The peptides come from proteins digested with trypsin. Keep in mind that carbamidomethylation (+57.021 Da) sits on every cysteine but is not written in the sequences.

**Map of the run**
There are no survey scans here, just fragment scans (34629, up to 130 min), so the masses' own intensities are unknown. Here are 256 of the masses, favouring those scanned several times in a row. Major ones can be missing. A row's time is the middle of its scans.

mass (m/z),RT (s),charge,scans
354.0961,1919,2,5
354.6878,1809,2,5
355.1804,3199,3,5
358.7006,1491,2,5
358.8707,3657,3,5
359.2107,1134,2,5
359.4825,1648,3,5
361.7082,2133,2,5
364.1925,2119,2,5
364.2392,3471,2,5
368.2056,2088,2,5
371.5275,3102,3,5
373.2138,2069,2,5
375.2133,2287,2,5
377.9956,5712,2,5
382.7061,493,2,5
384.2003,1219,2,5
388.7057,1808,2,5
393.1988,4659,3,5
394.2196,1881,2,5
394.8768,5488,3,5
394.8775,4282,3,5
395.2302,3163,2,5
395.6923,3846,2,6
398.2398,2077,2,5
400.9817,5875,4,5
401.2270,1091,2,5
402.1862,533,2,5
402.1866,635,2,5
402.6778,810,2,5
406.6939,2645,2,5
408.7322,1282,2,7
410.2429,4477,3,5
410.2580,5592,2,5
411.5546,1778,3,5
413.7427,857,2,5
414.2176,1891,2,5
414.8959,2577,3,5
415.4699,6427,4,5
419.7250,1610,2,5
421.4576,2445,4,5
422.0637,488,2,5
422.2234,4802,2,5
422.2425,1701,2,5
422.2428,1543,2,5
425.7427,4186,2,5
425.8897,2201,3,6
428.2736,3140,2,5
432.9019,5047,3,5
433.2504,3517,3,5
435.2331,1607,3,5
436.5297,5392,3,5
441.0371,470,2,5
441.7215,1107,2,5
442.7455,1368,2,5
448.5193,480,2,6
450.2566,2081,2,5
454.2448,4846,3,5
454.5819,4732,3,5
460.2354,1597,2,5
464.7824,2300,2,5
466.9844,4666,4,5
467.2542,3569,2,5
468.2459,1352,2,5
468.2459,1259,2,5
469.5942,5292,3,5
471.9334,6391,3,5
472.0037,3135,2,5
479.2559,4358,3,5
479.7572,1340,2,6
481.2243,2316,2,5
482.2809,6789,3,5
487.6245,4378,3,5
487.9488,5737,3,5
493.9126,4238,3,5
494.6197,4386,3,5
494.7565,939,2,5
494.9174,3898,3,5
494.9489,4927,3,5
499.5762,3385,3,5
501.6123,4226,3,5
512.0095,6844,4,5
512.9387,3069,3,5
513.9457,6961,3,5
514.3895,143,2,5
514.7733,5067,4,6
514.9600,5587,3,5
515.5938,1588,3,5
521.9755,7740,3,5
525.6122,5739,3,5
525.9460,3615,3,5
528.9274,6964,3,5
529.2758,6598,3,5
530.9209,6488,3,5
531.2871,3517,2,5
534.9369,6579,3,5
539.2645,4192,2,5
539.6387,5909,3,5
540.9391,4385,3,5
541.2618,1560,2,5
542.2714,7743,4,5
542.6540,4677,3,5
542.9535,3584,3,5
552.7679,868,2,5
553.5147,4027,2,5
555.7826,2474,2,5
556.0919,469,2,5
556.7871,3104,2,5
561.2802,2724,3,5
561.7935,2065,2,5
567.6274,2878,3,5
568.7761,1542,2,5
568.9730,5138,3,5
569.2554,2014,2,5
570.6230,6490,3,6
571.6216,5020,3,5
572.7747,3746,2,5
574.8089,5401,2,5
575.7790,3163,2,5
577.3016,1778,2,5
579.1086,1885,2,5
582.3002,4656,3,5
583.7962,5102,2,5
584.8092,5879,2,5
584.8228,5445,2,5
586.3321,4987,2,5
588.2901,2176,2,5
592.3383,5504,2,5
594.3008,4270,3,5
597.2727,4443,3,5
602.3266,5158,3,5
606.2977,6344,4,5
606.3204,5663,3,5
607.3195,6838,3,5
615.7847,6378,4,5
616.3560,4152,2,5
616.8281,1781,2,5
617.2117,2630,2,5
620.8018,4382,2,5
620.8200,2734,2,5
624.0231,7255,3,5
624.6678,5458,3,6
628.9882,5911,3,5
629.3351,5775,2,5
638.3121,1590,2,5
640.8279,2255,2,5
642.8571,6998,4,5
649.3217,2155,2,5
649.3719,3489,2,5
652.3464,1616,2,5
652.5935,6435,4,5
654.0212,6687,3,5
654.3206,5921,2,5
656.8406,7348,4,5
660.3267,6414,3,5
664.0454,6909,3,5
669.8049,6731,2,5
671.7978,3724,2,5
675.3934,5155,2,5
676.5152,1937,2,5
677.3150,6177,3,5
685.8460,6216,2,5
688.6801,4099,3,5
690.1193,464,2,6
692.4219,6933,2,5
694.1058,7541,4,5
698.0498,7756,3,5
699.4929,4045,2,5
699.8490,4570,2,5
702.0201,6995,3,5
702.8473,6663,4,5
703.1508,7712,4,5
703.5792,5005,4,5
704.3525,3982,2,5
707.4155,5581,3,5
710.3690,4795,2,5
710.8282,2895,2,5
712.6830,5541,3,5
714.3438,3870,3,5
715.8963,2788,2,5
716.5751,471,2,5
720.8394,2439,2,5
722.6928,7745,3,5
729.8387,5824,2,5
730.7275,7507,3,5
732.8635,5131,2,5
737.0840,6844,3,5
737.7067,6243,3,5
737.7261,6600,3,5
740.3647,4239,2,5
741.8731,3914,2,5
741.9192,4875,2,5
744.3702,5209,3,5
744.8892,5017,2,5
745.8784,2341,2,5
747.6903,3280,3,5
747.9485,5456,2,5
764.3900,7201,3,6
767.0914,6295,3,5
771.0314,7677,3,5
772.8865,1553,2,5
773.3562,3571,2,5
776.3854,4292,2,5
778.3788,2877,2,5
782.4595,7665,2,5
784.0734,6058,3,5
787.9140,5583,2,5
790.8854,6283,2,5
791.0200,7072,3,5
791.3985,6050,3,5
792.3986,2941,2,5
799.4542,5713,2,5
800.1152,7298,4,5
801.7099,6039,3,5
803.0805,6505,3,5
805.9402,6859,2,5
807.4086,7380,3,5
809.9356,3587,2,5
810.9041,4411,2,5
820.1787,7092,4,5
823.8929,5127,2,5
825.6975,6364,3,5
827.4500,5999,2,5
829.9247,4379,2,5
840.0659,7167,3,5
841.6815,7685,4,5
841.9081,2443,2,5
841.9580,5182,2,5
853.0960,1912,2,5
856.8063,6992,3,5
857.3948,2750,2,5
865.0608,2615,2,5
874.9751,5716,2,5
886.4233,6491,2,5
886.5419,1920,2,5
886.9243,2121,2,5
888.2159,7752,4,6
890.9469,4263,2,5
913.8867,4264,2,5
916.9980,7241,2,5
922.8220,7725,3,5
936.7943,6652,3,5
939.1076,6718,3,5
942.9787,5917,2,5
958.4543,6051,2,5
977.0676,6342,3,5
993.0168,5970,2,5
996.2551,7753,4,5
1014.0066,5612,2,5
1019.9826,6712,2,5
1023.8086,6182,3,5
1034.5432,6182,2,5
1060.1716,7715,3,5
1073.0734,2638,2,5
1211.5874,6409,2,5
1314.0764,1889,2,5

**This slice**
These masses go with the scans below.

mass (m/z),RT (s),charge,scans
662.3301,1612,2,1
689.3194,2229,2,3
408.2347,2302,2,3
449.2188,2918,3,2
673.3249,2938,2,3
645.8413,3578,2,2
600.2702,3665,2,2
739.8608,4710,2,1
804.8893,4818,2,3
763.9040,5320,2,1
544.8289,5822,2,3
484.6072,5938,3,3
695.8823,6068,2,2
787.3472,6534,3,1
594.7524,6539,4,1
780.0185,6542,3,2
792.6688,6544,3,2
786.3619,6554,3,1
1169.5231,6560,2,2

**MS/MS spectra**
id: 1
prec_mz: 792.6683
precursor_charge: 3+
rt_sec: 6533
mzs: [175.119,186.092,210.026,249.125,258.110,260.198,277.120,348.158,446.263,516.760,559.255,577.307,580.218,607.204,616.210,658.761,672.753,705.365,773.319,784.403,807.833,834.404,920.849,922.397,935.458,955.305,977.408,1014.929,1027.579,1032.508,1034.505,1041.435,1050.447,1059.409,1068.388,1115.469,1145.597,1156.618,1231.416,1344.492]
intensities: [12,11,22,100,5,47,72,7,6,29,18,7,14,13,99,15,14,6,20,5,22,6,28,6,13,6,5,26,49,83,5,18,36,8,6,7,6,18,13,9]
Top candidate: FEAGELDSNDDIPTEQMADLK with a potassium ion in place of a proton (+37.956 Da) (unlocalised)
Reliability: 90%
Identified fragments: 260.198: y(2); 446.263: y(4); 577.307: y(5); 705.365: y(6); 834.404: y(7); 935.458: y(8); 1032.508: y(9); 516.760: y(9)^2; 1145.597: y(10); 807.833: y(14)^2; 1014.929: y(18)^2; 1050.447: y(19)^2; 277.120: b(2); 348.158: b(3); 1231.416: b(11); 1344.492: b(12); 977.408: y(17)-H2O^2; 1041.435: y(19)-H2O^2; 249.125: a(2); 258.110: internal EQ

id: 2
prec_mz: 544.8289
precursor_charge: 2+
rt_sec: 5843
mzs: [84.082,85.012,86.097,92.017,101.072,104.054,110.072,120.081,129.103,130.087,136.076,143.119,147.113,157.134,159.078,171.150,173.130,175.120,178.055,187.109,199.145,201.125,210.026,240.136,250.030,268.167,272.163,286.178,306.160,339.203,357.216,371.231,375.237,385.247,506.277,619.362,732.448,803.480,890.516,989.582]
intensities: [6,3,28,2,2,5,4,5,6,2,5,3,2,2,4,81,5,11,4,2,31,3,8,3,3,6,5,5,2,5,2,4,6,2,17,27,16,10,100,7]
Top candidate: VVSALLMSLR
Reliability: 99%
Identified fragments: 175.120: y(1); 375.237: y(3); 506.277: y(4); 619.362: y(5); 732.448: y(6); 803.480: y(7); 890.516: y(8); 989.582: y(9); 199.145: b(2); 286.178: b(3); 357.216: b(4); 268.167: b(3)-H2O; 339.203: b(4)-H2O; 171.150: a(2); 159.078: internal SA; 173.130: internal SL-CO; 187.109: internal VS; 201.125: internal SL; 272.163: internal SAL; 371.231: internal VSAL; 385.247: internal SALL; 86.097: imm. L/I; 104.054: imm. M

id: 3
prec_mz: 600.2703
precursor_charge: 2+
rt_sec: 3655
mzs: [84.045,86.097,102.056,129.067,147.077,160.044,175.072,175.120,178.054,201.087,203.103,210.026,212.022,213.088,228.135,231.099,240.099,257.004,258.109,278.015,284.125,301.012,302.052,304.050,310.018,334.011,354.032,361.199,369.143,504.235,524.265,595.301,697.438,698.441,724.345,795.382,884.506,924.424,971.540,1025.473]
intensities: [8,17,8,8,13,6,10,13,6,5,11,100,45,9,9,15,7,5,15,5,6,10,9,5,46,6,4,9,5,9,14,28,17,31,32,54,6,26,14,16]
Top candidate: SSTEAEAYWR
Reliability: 99%
Identified fragments: 175.120: y(1); 361.199: y(2); 524.265: y(3); 595.301: y(4); 724.345: y(5); 795.382: y(6); 924.424: y(7); 1025.473: y(8); 175.072: b(2); 504.235: y(8)-H2O^2; 258.109: b(3)-H2O; 147.077: a(2); 84.045: imm. E-H2O; 102.056: imm. E

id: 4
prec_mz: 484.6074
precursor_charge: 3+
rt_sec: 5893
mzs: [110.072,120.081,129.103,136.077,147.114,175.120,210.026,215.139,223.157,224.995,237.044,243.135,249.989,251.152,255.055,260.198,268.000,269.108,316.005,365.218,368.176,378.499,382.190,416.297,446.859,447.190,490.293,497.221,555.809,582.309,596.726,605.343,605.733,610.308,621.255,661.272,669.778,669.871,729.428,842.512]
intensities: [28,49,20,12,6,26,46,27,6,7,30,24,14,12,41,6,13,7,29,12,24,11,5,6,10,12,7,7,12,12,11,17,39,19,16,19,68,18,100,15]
Top candidate: IEVMHIPTDKIR
Reliability: 99%
Identified fragments: 175.120: y(1); 416.297: y(3); 729.428: y(6); 365.218: y(6)^2; 842.512: y(7); 490.293: y(8)^2; 555.809: y(9)^2; 605.343: y(10)^2; 669.871: y(11)^2; 243.135: b(2); 610.308: b(5); 215.139: a(2); 582.309: a(5); 368.176: internal VMH; 382.190: internal MHI; 497.221: internal EVMH; 110.072: imm. H

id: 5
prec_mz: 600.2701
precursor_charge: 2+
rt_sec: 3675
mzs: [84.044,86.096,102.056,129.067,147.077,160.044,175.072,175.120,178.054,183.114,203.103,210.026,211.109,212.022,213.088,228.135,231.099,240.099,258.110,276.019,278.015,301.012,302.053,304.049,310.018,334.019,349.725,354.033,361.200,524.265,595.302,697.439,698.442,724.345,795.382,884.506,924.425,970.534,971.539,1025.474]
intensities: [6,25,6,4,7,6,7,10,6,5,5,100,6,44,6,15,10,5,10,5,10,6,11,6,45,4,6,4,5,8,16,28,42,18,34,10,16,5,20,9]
The same precursor as scan 3 and at about the same time. The peaks in common include scan 3's y(1), y(2), y(3), y(4), y(5), y(6), y(7) and y(8).
Top candidate: SSTEAEAYWR
Reliability: 99%
Identified fragments: 175.120: y(1); 361.200: y(2); 524.265: y(3); 595.302: y(4); 724.345: y(5); 795.382: y(6); 924.425: y(7); 1025.474: y(8); 175.072: b(2); 258.110: b(3)-H2O; 147.077: a(2); 84.044: imm. E-H2O; 102.056: imm. E

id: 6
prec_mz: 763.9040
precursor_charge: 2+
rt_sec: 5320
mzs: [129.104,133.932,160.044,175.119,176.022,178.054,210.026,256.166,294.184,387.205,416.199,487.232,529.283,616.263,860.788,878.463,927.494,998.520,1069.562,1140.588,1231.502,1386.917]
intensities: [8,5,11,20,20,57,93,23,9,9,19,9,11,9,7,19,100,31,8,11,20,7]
Top candidate: AAIMAAAPGAIEIGDR
Reliability: 90%
Identified fragments: 175.119: y(1); 927.494: y(9); 998.520: y(10); 1069.562: y(11); 1140.588: y(12); 256.166: b(3); 387.205: b(4); 529.283: b(6)

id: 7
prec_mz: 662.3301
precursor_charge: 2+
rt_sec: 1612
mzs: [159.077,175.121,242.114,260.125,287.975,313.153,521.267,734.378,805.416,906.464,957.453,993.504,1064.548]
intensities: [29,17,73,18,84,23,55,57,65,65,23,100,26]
Top candidate: SATASTANVSTASR
Reliability: 99%
Identified fragments: 175.121: y(1); 521.267: y(5); 734.378: y(7); 805.416: y(8); 906.464: y(9); 993.504: y(10); 1064.548: y(11); 159.077: b(2); 260.125: b(3); 242.114: b(3)-H2O; 313.153: b(4)-H2O

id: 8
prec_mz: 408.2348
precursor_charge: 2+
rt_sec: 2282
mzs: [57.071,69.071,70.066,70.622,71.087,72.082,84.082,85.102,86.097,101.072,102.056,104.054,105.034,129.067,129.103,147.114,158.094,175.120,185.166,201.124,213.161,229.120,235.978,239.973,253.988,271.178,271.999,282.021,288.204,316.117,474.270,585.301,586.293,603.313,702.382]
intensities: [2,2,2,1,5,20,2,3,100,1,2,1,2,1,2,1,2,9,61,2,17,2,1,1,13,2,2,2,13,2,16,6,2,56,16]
Top candidate: IVEGELR
Reliability: 99%
Identified fragments: 175.120: y(1); 288.204: y(2); 474.270: y(4); 603.313: y(5); 702.382: y(6); 213.161: b(2); 158.094: y(1)-NH3; 271.178: y(2)-NH3; 585.301: y(5)-H2O; 185.166: a(2); 201.124: internal VE-CO; 229.120: internal VE; 316.117: internal EGE; 72.082: imm. V; 86.097: imm. L/I; 102.056: imm. E

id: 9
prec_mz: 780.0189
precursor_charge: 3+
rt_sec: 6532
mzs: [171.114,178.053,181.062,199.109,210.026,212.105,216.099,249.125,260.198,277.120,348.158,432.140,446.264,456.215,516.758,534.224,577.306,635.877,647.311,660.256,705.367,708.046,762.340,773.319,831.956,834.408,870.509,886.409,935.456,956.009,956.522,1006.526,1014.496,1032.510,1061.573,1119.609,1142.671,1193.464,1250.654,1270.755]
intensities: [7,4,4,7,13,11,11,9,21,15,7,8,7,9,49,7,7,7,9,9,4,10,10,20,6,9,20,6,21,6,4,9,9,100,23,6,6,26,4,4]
Against scan 1, the neutral mass is about 37.95 Da lighter. The peaks in common include scan 1's y(2), y(4), y(5), y(6), y(7), y(8), y(9) and y(9)^2. Moved by the same mass: scan 1's b(11) to 1193.464.
Top candidate: FEAGELDSNDDIPTEQMADLK
Reliability: 99%
Identified fragments: 260.198: y(2); 446.264: y(4); 577.306: y(5); 705.367: y(6); 834.408: y(7); 935.456: y(8); 1032.510: y(9); 516.758: y(9)^2; 277.120: b(2); 348.158: b(3); 534.224: b(5); 647.311: b(6); 762.340: b(7); 1193.464: b(11); 1014.496: y(9)-H2O; 249.125: a(2); 171.114: internal PT-CO; 199.109: internal PT; 432.140: internal DSND; 456.215: internal PTEQ

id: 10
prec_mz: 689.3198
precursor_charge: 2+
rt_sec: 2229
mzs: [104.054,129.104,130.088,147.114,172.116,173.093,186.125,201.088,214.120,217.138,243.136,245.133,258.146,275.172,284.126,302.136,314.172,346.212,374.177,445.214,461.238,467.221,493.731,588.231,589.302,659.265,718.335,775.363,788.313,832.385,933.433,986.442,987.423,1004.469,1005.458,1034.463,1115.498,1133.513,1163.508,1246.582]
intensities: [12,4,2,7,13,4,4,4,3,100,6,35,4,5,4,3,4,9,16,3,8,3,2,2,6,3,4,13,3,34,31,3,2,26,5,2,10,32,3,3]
Top candidate: MIEATGGEQDAQK
Reliability: 99%
Identified fragments: 147.114: y(1); 275.172: y(2); 346.212: y(3); 461.238: y(4); 589.302: y(5); 718.335: y(6); 775.363: y(7); 832.385: y(8); 933.433: y(9); 467.221: y(9)^2; 1004.469: y(10); 1133.513: y(11); 245.133: b(2); 374.177: b(3); 445.214: b(4); 129.104: y(1)-H2O; 130.088: y(1)-NH3; 258.146: y(2)-NH3; 493.731: y(10)-H2O^2; 1115.498: y(11)-H2O; 217.138: a(2); 173.093: internal AT; 201.088: internal EA; 243.136: internal IE; 284.126: internal EAT-H2O; 302.136: internal EAT; 314.172: internal IEA; 104.054: imm. M

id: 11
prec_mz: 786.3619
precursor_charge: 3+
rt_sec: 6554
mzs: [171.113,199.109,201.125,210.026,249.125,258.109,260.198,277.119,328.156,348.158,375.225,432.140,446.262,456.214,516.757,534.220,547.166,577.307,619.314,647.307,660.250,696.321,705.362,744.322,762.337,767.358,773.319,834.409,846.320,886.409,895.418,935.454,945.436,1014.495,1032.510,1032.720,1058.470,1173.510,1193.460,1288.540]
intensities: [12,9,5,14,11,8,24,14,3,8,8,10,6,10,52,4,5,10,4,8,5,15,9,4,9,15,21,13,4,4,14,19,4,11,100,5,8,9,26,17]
Top candidate: FEAGELDSNDDIP[Oxidation]TEQMADLK picked at isotope +3
Reliability: 90%
Identified fragments: 260.198: y(2); 375.225: y(3); 446.262: y(4); 577.307: y(5); 705.362: y(6); 834.409: y(7); 935.454: y(8); 696.321: y(12)^2; 277.119: b(2); 348.158: b(3); 534.220: b(5); 647.307: b(6); 762.337: b(7); 1193.460: b(11); 744.322: b(7)-H2O; 1288.540: b(12)-H2O; 249.125: a(2); 619.314: a(6); 258.109: internal EAG; 432.140: internal DSND

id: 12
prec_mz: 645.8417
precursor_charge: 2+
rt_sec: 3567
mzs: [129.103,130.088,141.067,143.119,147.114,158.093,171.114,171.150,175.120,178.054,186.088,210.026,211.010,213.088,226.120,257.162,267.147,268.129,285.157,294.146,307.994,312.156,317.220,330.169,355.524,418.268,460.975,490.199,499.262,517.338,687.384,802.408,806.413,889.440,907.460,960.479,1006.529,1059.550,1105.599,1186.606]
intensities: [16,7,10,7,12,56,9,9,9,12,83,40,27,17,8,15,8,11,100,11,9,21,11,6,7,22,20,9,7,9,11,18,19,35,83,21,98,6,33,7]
Top candidate: NAVVTCEVTGIK
Reliability: 99%
Identified fragments: 147.114: y(1); 317.220: y(3); 418.268: y(4); 517.338: y(5); 806.413: y(7); 907.460: y(8); 1006.529: y(9); 1105.599: y(10); 186.088: b(2); 285.157: b(3); 129.103: y(1)-H2O; 130.088: y(1)-NH3; 267.147: b(3)-H2O; 268.129: b(3)-NH3; 158.093: a(2); 257.162: a(3); 143.119: internal AV-CO; 171.114: internal AV; 312.156: internal EVT-H2O; 330.169: internal EVT; 490.199: internal VTCE

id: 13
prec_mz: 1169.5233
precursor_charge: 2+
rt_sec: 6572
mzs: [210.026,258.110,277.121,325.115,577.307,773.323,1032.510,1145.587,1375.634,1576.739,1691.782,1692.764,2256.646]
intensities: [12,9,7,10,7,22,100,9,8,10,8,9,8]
The same neutral mass as scan 9, in a different charge state. The peaks in common include that scan's b(2), y(5) and y(9).
Top candidate: FEAGELDSNDDIPTEQMADLK
Reliability: 90%
Identified fragments: 577.307: y(5); 1032.510: y(9); 1145.587: y(10); 1375.634: y(12); 1576.739: y(14); 1691.782: y(15); 277.121: b(2); 258.110: internal EQ

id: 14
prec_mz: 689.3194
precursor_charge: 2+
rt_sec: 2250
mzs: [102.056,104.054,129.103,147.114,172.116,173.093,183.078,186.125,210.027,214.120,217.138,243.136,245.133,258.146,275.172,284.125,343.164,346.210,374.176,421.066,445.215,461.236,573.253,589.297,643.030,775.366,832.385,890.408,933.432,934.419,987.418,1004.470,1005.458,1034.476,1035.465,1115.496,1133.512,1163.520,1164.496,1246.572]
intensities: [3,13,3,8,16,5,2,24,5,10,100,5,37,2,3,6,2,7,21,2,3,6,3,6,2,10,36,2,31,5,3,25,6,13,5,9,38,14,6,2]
The same precursor as scan 10 and at about the same time. Recurring here: scan 10's y(3), y(4), y(5), y(7), y(8), y(9), y(10) and y(11).
Top candidate: MIEATGGEQDAQK
Reliability: 99%
Identified fragments: 147.114: y(1); 275.172: y(2); 346.210: y(3); 461.236: y(4); 589.297: y(5); 775.366: y(7); 832.385: y(8); 933.432: y(9); 1004.470: y(10); 1133.512: y(11); 245.133: b(2); 374.176: b(3); 445.215: b(4); 129.103: y(1)-H2O; 258.146: y(2)-NH3; 1115.496: y(11)-H2O; 217.138: a(2); 173.093: internal AT; 243.136: internal IE; 102.056: imm. E; 104.054: imm. M

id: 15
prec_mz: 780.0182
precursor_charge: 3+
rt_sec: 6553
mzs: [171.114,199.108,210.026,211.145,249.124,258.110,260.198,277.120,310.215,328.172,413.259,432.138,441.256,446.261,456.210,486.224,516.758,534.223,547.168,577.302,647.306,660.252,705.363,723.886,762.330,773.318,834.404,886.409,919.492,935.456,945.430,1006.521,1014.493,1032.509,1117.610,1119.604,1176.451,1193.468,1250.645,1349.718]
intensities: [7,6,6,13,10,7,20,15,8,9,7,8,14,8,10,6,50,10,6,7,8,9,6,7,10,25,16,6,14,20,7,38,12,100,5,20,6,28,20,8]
The same neutral mass as scan 13, at another charge and at about the same time. Recurring here: that scan's b(2), y(5) and y(9).
Top candidate: FEAGELDSNDDIPTEQMADLK
Reliability: 99%
Identified fragments: 260.198: y(2); 446.261: y(4); 577.302: y(5); 705.363: y(6); 834.404: y(7); 935.456: y(8); 1032.509: y(9); 516.758: y(9)^2; 277.120: b(2); 534.223: b(5); 647.306: b(6); 762.330: b(7); 1193.468: b(11); 1014.493: y(9)-H2O; 249.124: a(2); 171.114: internal PT-CO; 199.108: internal PT; 258.110: internal EQ; 432.138: internal DSND; 456.210: internal PTEQ
Further peaks fit a co-eluting peptide: LPVMISGTITDLSGR, 2+, precursor 780.43. Ions: 211.145: b(2); 310.215: b(3); 441.256: b(4); 919.492: y(9); 1006.521: y(10); 1119.604: y(11); 1250.645: y(12); 1349.718: y(13)

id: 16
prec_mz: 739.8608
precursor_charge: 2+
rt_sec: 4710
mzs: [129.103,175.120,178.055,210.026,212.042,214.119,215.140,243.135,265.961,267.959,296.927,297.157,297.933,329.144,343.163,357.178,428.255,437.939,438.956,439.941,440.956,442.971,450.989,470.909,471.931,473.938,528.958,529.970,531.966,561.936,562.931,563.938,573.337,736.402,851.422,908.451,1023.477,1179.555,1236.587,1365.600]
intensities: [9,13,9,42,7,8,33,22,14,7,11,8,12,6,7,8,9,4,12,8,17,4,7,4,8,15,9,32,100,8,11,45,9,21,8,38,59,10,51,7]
Top candidate: IEGGVDGDYEAVVR
Reliability: 99%
Identified fragments: 175.120: y(1); 573.337: y(5); 736.402: y(6); 851.422: y(7); 908.451: y(8); 1023.477: y(9); 1236.587: y(12); 243.135: b(2); 357.178: b(4); 215.140: a(2); 214.119: internal GGV; 343.163: internal EGGV

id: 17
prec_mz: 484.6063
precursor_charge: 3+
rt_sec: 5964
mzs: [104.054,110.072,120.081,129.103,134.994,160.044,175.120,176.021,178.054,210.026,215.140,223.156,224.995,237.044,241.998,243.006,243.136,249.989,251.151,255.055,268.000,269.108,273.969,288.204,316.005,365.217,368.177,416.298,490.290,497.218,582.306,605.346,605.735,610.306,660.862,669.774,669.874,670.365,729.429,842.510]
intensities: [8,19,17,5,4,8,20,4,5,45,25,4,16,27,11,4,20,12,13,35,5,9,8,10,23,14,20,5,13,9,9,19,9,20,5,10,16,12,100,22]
The same precursor as scan 4. Recurring here: scan 4's y(1), y(3), y(6), y(6)^2, y(7), y(8)^2, y(10)^2 and y(11)^2.
Top candidate: IEVMHIPTDKIR
Reliability: 99%
Identified fragments: 175.120: y(1); 288.204: y(2); 416.298: y(3); 729.429: y(6); 365.217: y(6)^2; 842.510: y(7); 490.290: y(8)^2; 605.346: y(10)^2; 669.874: y(11)^2; 243.136: b(2); 610.306: b(5); 660.862: y(11)-H2O^2; 215.140: a(2); 582.306: a(5); 223.156: internal HI-CO; 251.151: internal HI; 269.108: internal MH; 368.177: internal VMH; 497.218: internal EVMH; 104.054: imm. M; 110.072: imm. H

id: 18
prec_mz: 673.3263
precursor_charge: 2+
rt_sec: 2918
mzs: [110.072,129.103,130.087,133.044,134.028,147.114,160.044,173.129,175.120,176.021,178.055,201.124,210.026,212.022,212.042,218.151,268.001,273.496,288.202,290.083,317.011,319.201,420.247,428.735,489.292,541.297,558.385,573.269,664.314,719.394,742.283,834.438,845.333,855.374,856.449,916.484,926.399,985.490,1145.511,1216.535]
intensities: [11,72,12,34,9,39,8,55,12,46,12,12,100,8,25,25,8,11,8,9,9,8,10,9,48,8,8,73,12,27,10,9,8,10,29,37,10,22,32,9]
Top candidate: SLCEHDLATTAK
Reliability: 99%
Identified fragments: 147.114: y(1); 218.151: y(2); 319.201: y(3); 420.247: y(4); 719.394: y(7); 856.449: y(8); 428.735: y(8)^2; 985.490: y(9); 1145.511: y(10); 573.269: y(10)^2; 201.124: b(2); 742.283: b(6); 855.374: b(7); 926.399: b(8); 129.103: y(1)-H2O; 130.087: y(1)-NH3; 173.129: a(2); 664.314: prec-H2O^2; 290.083: internal CE; 110.072: imm. H; 133.044: imm. C(cam)

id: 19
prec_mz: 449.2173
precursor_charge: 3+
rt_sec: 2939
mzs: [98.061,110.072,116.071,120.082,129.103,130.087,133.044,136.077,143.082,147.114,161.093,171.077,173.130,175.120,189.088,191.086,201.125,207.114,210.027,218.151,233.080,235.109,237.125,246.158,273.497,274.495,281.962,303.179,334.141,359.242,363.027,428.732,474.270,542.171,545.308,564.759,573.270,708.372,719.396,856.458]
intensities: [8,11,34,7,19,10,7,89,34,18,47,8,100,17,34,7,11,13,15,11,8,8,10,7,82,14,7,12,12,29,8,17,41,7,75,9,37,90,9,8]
The same neutral mass as scan 18, in a different charge state and at about the same time. Recurring here: scan 18's b(2), y(1), y(2), y(7), y(8), y(8)^2 and y(10)^2.
Top candidate: SLCEHDLATTAK
Reliability: 90%
Identified fragments: 147.114: y(1); 218.151: y(2); 719.396: y(7); 856.458: y(8); 428.732: y(8)^2; 573.270: y(10)^2; 201.125: b(2); 564.759: b(10)^2; 129.103: y(1)-H2O; 130.087: y(1)-NH3; 173.130: a(2); 542.171: internal CEHD; 110.072: imm. H; 133.044: imm. C(cam)

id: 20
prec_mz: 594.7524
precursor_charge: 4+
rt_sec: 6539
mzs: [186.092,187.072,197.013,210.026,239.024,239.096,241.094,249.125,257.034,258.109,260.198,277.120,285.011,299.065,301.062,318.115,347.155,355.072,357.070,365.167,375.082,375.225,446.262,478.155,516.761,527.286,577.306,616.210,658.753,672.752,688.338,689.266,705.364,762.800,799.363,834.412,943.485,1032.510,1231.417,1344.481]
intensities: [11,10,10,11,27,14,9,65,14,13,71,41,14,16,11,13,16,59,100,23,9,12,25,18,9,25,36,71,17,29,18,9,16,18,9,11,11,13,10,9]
Top candidate: FEAGELDSNDDIPTEQMADLK with a calcium ion in place of two protons (+37.947 Da) (unlocalised)
Reliability: 40%
Identified fragments: 260.198: y(2); 375.225: y(3); 446.262: y(4); 577.306: y(5); 705.364: y(6); 834.412: y(7); 1032.510: y(9); 516.761: y(9)^2; 277.120: b(2); 1231.417: b(11); 1344.481: b(12); 688.338: y(6)-NH3; 249.125: a(2); 258.109: internal EAG; 318.115: internal MAD

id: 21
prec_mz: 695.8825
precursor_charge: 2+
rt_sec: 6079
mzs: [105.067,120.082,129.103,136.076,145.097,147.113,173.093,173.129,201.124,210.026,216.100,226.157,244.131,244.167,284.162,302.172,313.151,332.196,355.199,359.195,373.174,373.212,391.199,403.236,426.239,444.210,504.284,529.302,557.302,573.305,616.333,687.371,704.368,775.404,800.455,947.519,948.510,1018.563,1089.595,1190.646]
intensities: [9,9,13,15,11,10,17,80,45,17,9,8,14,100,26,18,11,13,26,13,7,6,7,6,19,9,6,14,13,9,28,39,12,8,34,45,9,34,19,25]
Top candidate: SITAAFLASGIDPK
Reliability: 99%
Identified fragments: 147.113: y(1); 244.167: y(2); 359.195: y(3); 529.302: y(5); 616.333: y(6); 687.371: y(7); 800.455: y(8); 947.519: y(9); 1018.563: y(10); 1089.595: y(11); 1190.646: y(12); 201.124: b(2); 302.172: b(3); 373.212: b(4); 129.103: y(1)-H2O; 226.157: y(2)-H2O; 284.162: b(3)-H2O; 355.199: b(4)-H2O; 426.239: b(5)-H2O; 573.305: b(6)-H2O; 173.129: a(2); 145.097: internal TA-CO; 173.093: internal TA; 216.100: internal ASG; 244.131: internal TAA; 332.196: internal AFL; 373.174: internal SGID; 391.199: internal TAAF; 403.236: internal AAFL; 120.082: imm. F

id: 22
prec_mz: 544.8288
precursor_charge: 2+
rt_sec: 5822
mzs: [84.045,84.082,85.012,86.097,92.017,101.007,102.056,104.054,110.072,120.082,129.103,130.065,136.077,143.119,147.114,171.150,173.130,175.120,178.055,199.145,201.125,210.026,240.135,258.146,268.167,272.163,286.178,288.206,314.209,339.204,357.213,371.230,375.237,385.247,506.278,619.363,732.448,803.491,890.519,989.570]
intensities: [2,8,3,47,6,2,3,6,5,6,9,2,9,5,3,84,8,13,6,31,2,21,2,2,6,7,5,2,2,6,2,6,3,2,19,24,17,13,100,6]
The same precursor as scan 2 and at about the same time. The peaks in common include scan 2's b(4), y(1), y(3), y(4), y(5), y(6), y(7) and y(8).
Top candidate: VVSALLMSLR
Reliability: 99%
Identified fragments: 175.120: y(1); 288.206: y(2); 375.237: y(3); 506.278: y(4); 619.363: y(5); 732.448: y(6); 803.491: y(7); 890.519: y(8); 199.145: b(2); 286.178: b(3); 357.213: b(4); 268.167: b(3)-H2O; 339.204: b(4)-H2O; 171.150: a(2); 173.130: internal SL-CO; 201.125: internal SL; 240.135: internal VSA-H2O; 258.146: internal VSA; 272.163: internal SAL; 371.230: internal VSAL; 385.247: internal SALL; 86.097: imm. L/I; 104.054: imm. M

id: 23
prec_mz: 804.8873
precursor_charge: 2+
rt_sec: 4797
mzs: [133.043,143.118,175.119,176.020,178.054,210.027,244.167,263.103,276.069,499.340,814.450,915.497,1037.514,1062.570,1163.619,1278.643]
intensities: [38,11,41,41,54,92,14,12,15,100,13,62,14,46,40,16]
Top candidate: GLCDTFTEADPVKR
Reliability: 90%
Competing matches: GICDTFTEADPVKR 10%
Identified fragments under the best match: 175.119: y(1); 499.340: y(4); 814.450: y(7); 915.497: y(8); 1062.570: y(9); 1163.619: y(10); 1278.643: y(11); 143.118: a(2); 276.069: internal CD; 133.043: imm. C(cam)

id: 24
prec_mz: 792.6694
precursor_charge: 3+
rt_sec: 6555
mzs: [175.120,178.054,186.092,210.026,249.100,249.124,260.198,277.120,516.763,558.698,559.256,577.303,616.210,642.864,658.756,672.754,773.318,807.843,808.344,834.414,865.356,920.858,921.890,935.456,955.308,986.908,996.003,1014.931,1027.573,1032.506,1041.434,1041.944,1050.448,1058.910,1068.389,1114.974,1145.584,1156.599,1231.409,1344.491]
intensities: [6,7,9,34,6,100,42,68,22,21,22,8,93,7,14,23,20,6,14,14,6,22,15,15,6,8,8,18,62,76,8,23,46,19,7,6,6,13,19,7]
The same precursor as scan 1 and at about the same time. The peaks in common include scan 1's y(7), y(8), y(9), y(9)^2, y(10), y(14)^2, y(18)^2 and y(19)^2.
Top candidate: FEAGELDSNDDIPTEQMADLK and a potassium ion in place of a proton (+37.956 Da), position not fixed by the fragments
Reliability: 90%
Identified fragments: 260.198: y(2); 577.303: y(5); 834.414: y(7); 935.456: y(8); 1032.506: y(9); 516.763: y(9)^2; 1145.584: y(10); 807.843: y(14)^2; 865.356: y(15)^2; 921.890: y(16)^2; 1014.931: y(18)^2; 1050.448: y(19)^2; 1114.974: y(20)^2; 277.120: b(2); 1231.409: b(11); 1344.491: b(12); 1041.434: y(19)-H2O^2; 1041.944: y(19)-NH3^2; 249.124: a(2)

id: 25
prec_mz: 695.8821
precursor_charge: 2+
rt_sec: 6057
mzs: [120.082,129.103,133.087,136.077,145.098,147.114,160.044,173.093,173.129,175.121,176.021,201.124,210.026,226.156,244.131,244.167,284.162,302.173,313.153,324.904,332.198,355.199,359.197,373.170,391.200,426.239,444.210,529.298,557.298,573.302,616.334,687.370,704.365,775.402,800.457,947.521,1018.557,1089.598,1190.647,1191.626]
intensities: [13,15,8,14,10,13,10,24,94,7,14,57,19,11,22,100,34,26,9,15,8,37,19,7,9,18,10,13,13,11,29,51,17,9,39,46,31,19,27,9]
The same precursor as scan 21 and at about the same time. Recurring here: scan 21's y(5), y(6), y(7), y(8), y(9), y(10), y(11) and y(12).
Top candidate: SITAAFLASGIDPK
Reliability: 99%
Identified fragments: 147.114: y(1); 244.167: y(2); 359.197: y(3); 529.298: y(5); 616.334: y(6); 687.370: y(7); 800.457: y(8); 947.521: y(9); 1018.557: y(10); 1089.598: y(11); 1190.647: y(12); 201.124: b(2); 302.173: b(3); 129.103: y(1)-H2O; 226.156: y(2)-H2O; 284.162: b(3)-H2O; 355.199: b(4)-H2O; 426.239: b(5)-H2O; 573.302: b(6)-H2O; 173.129: a(2); 145.098: internal TA-CO; 173.093: internal TA; 244.131: internal TAA; 332.198: internal AFL; 373.170: internal SGID; 391.200: internal TAAF; 120.082: imm. F

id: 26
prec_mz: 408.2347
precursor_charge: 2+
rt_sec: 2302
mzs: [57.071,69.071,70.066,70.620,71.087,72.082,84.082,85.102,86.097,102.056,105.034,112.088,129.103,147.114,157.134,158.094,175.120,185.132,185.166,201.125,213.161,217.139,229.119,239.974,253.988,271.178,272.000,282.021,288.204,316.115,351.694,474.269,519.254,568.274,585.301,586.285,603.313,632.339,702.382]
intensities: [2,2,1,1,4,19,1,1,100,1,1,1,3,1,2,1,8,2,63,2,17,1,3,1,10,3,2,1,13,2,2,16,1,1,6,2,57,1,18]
Same precursor as scan 8 and at about the same time. Shared peaks include scan 8's b(2), y(1), y(2), y(4), y(5) and y(6).
Top candidate: IVEGELR
Reliability: 95%
Identified fragments: 175.120: y(1); 288.204: y(2); 474.269: y(4); 603.313: y(5); 702.382: y(6); 351.694: y(6)^2; 213.161: b(2); 158.094: y(1)-NH3; 271.178: y(2)-NH3; 585.301: y(5)-H2O; 586.285: y(5)-NH3; 185.166: a(2); 201.125: internal VE-CO; 229.119: internal VE; 316.115: internal EGE; 72.082: imm. V; 86.097: imm. L/I; 102.056: imm. E; 112.088: imm. R-NH3

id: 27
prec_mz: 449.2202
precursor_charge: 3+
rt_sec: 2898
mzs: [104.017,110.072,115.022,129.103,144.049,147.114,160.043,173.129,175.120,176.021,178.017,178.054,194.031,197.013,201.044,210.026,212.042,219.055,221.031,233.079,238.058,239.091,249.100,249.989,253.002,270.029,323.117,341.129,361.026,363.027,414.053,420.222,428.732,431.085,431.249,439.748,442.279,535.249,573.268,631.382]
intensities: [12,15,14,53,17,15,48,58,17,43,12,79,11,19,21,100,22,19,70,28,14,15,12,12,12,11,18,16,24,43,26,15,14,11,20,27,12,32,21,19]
Same neutral mass as scan 18, at another charge and at about the same time. Recurring here: scan 18's y(1), y(8)^2 and y(10)^2.
Top candidate: SLCEHDLATTAK
Reliability: 90%
Identified fragments: 147.114: y(1); 428.732: y(8)^2; 573.268: y(10)^2; 129.103: y(1)-H2O; 420.222: y(8)-NH3^2; 173.129: a(2); 110.072: imm. H

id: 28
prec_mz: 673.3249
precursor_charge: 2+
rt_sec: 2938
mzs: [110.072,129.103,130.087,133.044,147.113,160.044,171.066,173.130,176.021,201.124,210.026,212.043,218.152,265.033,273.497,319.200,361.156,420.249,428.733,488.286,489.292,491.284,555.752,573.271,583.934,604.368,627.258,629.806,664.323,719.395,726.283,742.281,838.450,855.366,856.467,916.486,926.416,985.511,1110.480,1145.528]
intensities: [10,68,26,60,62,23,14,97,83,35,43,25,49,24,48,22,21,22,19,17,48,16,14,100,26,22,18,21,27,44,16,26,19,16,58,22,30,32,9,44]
The same precursor as scan 18 and at about the same time. Recurring here: that scan's y(3), y(4), y(7), y(8), y(8)^2, y(9), y(10) and y(10)^2.
Top candidate: SLCEHDLATTAK
Reliability: 99%
Identified fragments: 147.113: y(1); 218.152: y(2); 319.200: y(3); 420.249: y(4); 491.284: y(5); 604.368: y(6); 719.395: y(7); 856.467: y(8); 428.733: y(8)^2; 985.511: y(9); 1145.528: y(10); 573.271: y(10)^2; 629.806: y(11)^2; 201.124: b(2); 361.156: b(3); 627.258: b(5); 742.281: b(6); 855.366: b(7); 926.416: b(8); 129.103: y(1)-H2O; 130.087: y(1)-NH3; 838.450: y(8)-H2O; 1110.480: b(10)-H2O; 555.752: b(10)-H2O^2; 173.130: a(2); 664.323: prec-H2O^2; 110.072: imm. H; 133.044: imm. C(cam)

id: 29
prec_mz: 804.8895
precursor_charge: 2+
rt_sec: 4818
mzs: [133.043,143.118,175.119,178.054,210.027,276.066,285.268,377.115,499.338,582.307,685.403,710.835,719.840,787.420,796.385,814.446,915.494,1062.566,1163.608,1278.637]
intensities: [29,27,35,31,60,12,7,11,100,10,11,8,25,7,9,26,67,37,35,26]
The same precursor as scan 23 and at about the same time. Recurring here: scan 23's y(1), y(4), y(7), y(8), y(9), y(10) and y(11).
Top candidate: GLCDTFTEADPVKR
Reliability: 90%
Competing matches: GICDTFTEADPVKR 10%
Identified fragments under the best match: 175.119: y(1); 499.338: y(4); 685.403: y(6); 814.446: y(7); 915.494: y(8); 1062.566: y(9); 1163.608: y(10); 582.307: y(10)^2; 1278.637: y(11); 719.840: y(12)^2; 710.835: y(12)-H2O^2; 143.118: a(2); 796.385: prec-NH3^2; 276.066: internal CD; 377.115: internal CDT; 133.043: imm. C(cam)

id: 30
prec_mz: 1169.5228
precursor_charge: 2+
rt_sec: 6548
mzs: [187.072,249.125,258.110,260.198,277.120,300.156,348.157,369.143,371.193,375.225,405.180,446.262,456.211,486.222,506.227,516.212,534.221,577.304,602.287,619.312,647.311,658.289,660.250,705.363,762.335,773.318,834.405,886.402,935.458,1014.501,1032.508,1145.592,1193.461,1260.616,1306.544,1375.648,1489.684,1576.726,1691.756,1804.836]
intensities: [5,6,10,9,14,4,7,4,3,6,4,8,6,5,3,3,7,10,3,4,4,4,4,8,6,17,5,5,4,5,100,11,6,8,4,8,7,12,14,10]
The same precursor as scan 13 and at about the same time. Recurring here: scan 13's b(2), y(5), y(9), y(10), y(12), y(14) and y(15).
Top candidate: FEAGELDSNDDIPTEQMADLK
Reliability: 99%
Identified fragments: 260.198: y(2); 375.225: y(3); 446.262: y(4); 577.304: y(5); 705.363: y(6); 834.405: y(7); 935.458: y(8); 1032.508: y(9); 1145.592: y(10); 1260.616: y(11); 1375.648: y(12); 1489.684: y(13); 1576.726: y(14); 1691.756: y(15); 1804.836: y(16); 277.120: b(2); 348.157: b(3); 405.180: b(4); 534.221: b(5); 647.311: b(6); 762.335: b(7); 1193.461: b(11); 1306.544: b(12); 1014.501: y(9)-H2O; 516.212: b(5)-H2O; 249.125: a(2); 506.227: a(5); 619.312: a(6); 187.072: internal GE; 258.110: internal EQ; 300.156: internal GEL; 371.193: internal AGEL; 456.211: internal PTEQ; 658.289: internal PTEQMA

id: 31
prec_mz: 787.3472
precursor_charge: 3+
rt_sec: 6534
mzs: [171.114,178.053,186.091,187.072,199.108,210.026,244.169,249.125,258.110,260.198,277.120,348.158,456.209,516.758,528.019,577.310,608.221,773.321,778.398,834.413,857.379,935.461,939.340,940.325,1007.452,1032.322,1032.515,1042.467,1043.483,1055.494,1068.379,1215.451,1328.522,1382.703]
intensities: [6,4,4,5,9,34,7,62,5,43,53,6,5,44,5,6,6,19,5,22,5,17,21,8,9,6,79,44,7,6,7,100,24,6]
Top candidate: FEAGELDSNDDIPTEQMADLK and a sodium ion in place of a proton (+21.982 Da), position not fixed by the fragments
Reliability: 40%
Identified fragments: 260.198: y(2); 577.310: y(5); 834.413: y(7); 935.461: y(8); 1032.515: y(9); 516.758: y(9)^2; 857.379: y(15)^2; 1042.467: y(19)^2; 277.120: b(2); 348.158: b(3); 1215.451: b(11); 1328.522: b(12); 249.125: a(2); 171.114: internal PT-CO; 187.072: internal GE; 199.108: internal PT; 258.110: internal EQ; 456.209: internal PTEQ

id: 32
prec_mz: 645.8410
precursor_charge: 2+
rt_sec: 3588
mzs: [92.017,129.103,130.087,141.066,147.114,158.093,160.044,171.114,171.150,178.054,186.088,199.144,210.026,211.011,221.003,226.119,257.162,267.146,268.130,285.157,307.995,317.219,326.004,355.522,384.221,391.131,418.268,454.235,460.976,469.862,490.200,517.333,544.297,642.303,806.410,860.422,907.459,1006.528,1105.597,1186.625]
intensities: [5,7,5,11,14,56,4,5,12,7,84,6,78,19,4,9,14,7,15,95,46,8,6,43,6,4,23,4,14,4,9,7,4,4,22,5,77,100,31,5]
The same precursor as scan 12 and at about the same time. Recurring here: scan 12's y(1), y(3), y(4), y(5), y(7), y(8), y(9) and y(10).
Top candidate: NAVVTCEVTGIK
Reliability: 99%
Identified fragments: 147.114: y(1); 317.219: y(3); 418.268: y(4); 517.333: y(5); 806.410: y(7); 907.459: y(8); 454.235: y(8)^2; 1006.528: y(9); 1105.597: y(10); 186.088: b(2); 285.157: b(3); 384.221: b(4); 129.103: y(1)-H2O; 130.087: y(1)-NH3; 544.297: y(10)-H2O^2; 267.146: b(3)-H2O; 268.130: b(3)-NH3; 158.093: a(2); 257.162: a(3); 171.114: internal AV; 171.150: internal VV-CO; 199.144: internal VV; 391.131: internal TCE; 490.200: internal VTCE

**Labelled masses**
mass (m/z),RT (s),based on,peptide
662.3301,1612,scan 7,SATASTANVSTASR
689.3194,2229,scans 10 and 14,MIEATGGEQDAQK
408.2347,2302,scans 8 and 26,IVEGELR
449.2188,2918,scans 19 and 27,SLCEHDLATTAK
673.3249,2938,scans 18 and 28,SLCEHDLATTAK
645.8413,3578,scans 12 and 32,NAVVTCEVTGIK
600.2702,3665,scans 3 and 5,SSTEAEAYWR
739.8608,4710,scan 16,IEGGVDGDYEAVVR
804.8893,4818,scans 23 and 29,GLCDTFTEADPVKR
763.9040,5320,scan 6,AAIMAAAPGAIEIGDR
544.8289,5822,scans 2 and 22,VVSALLMSLR
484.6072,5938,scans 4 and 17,IEVMHIPTDKIR
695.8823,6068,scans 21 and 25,SITAAFLASGIDPK
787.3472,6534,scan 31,FEAGELDSNDDIPTEQMADLK + a sodium ion in place of a proton (+21.982 Da) (site open) (only a guess)
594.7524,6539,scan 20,"FEAGELDSNDDIPTEQMADLK, carrying a calcium ion in place of two protons (+37.947 Da) at an undetermined site (only a guess)"
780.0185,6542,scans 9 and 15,FEAGELDSNDDIPTEQMADLK
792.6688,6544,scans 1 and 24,"FEAGELDSNDDIPTEQMADLK plus a potassium ion in place of a proton (+37.956 Da), site not determined"
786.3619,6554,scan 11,FEAGELDSNDDIP[Oxidation]TEQMADLK picked at isotope +3
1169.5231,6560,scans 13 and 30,FEAGELDSNDDIPTEQMADLK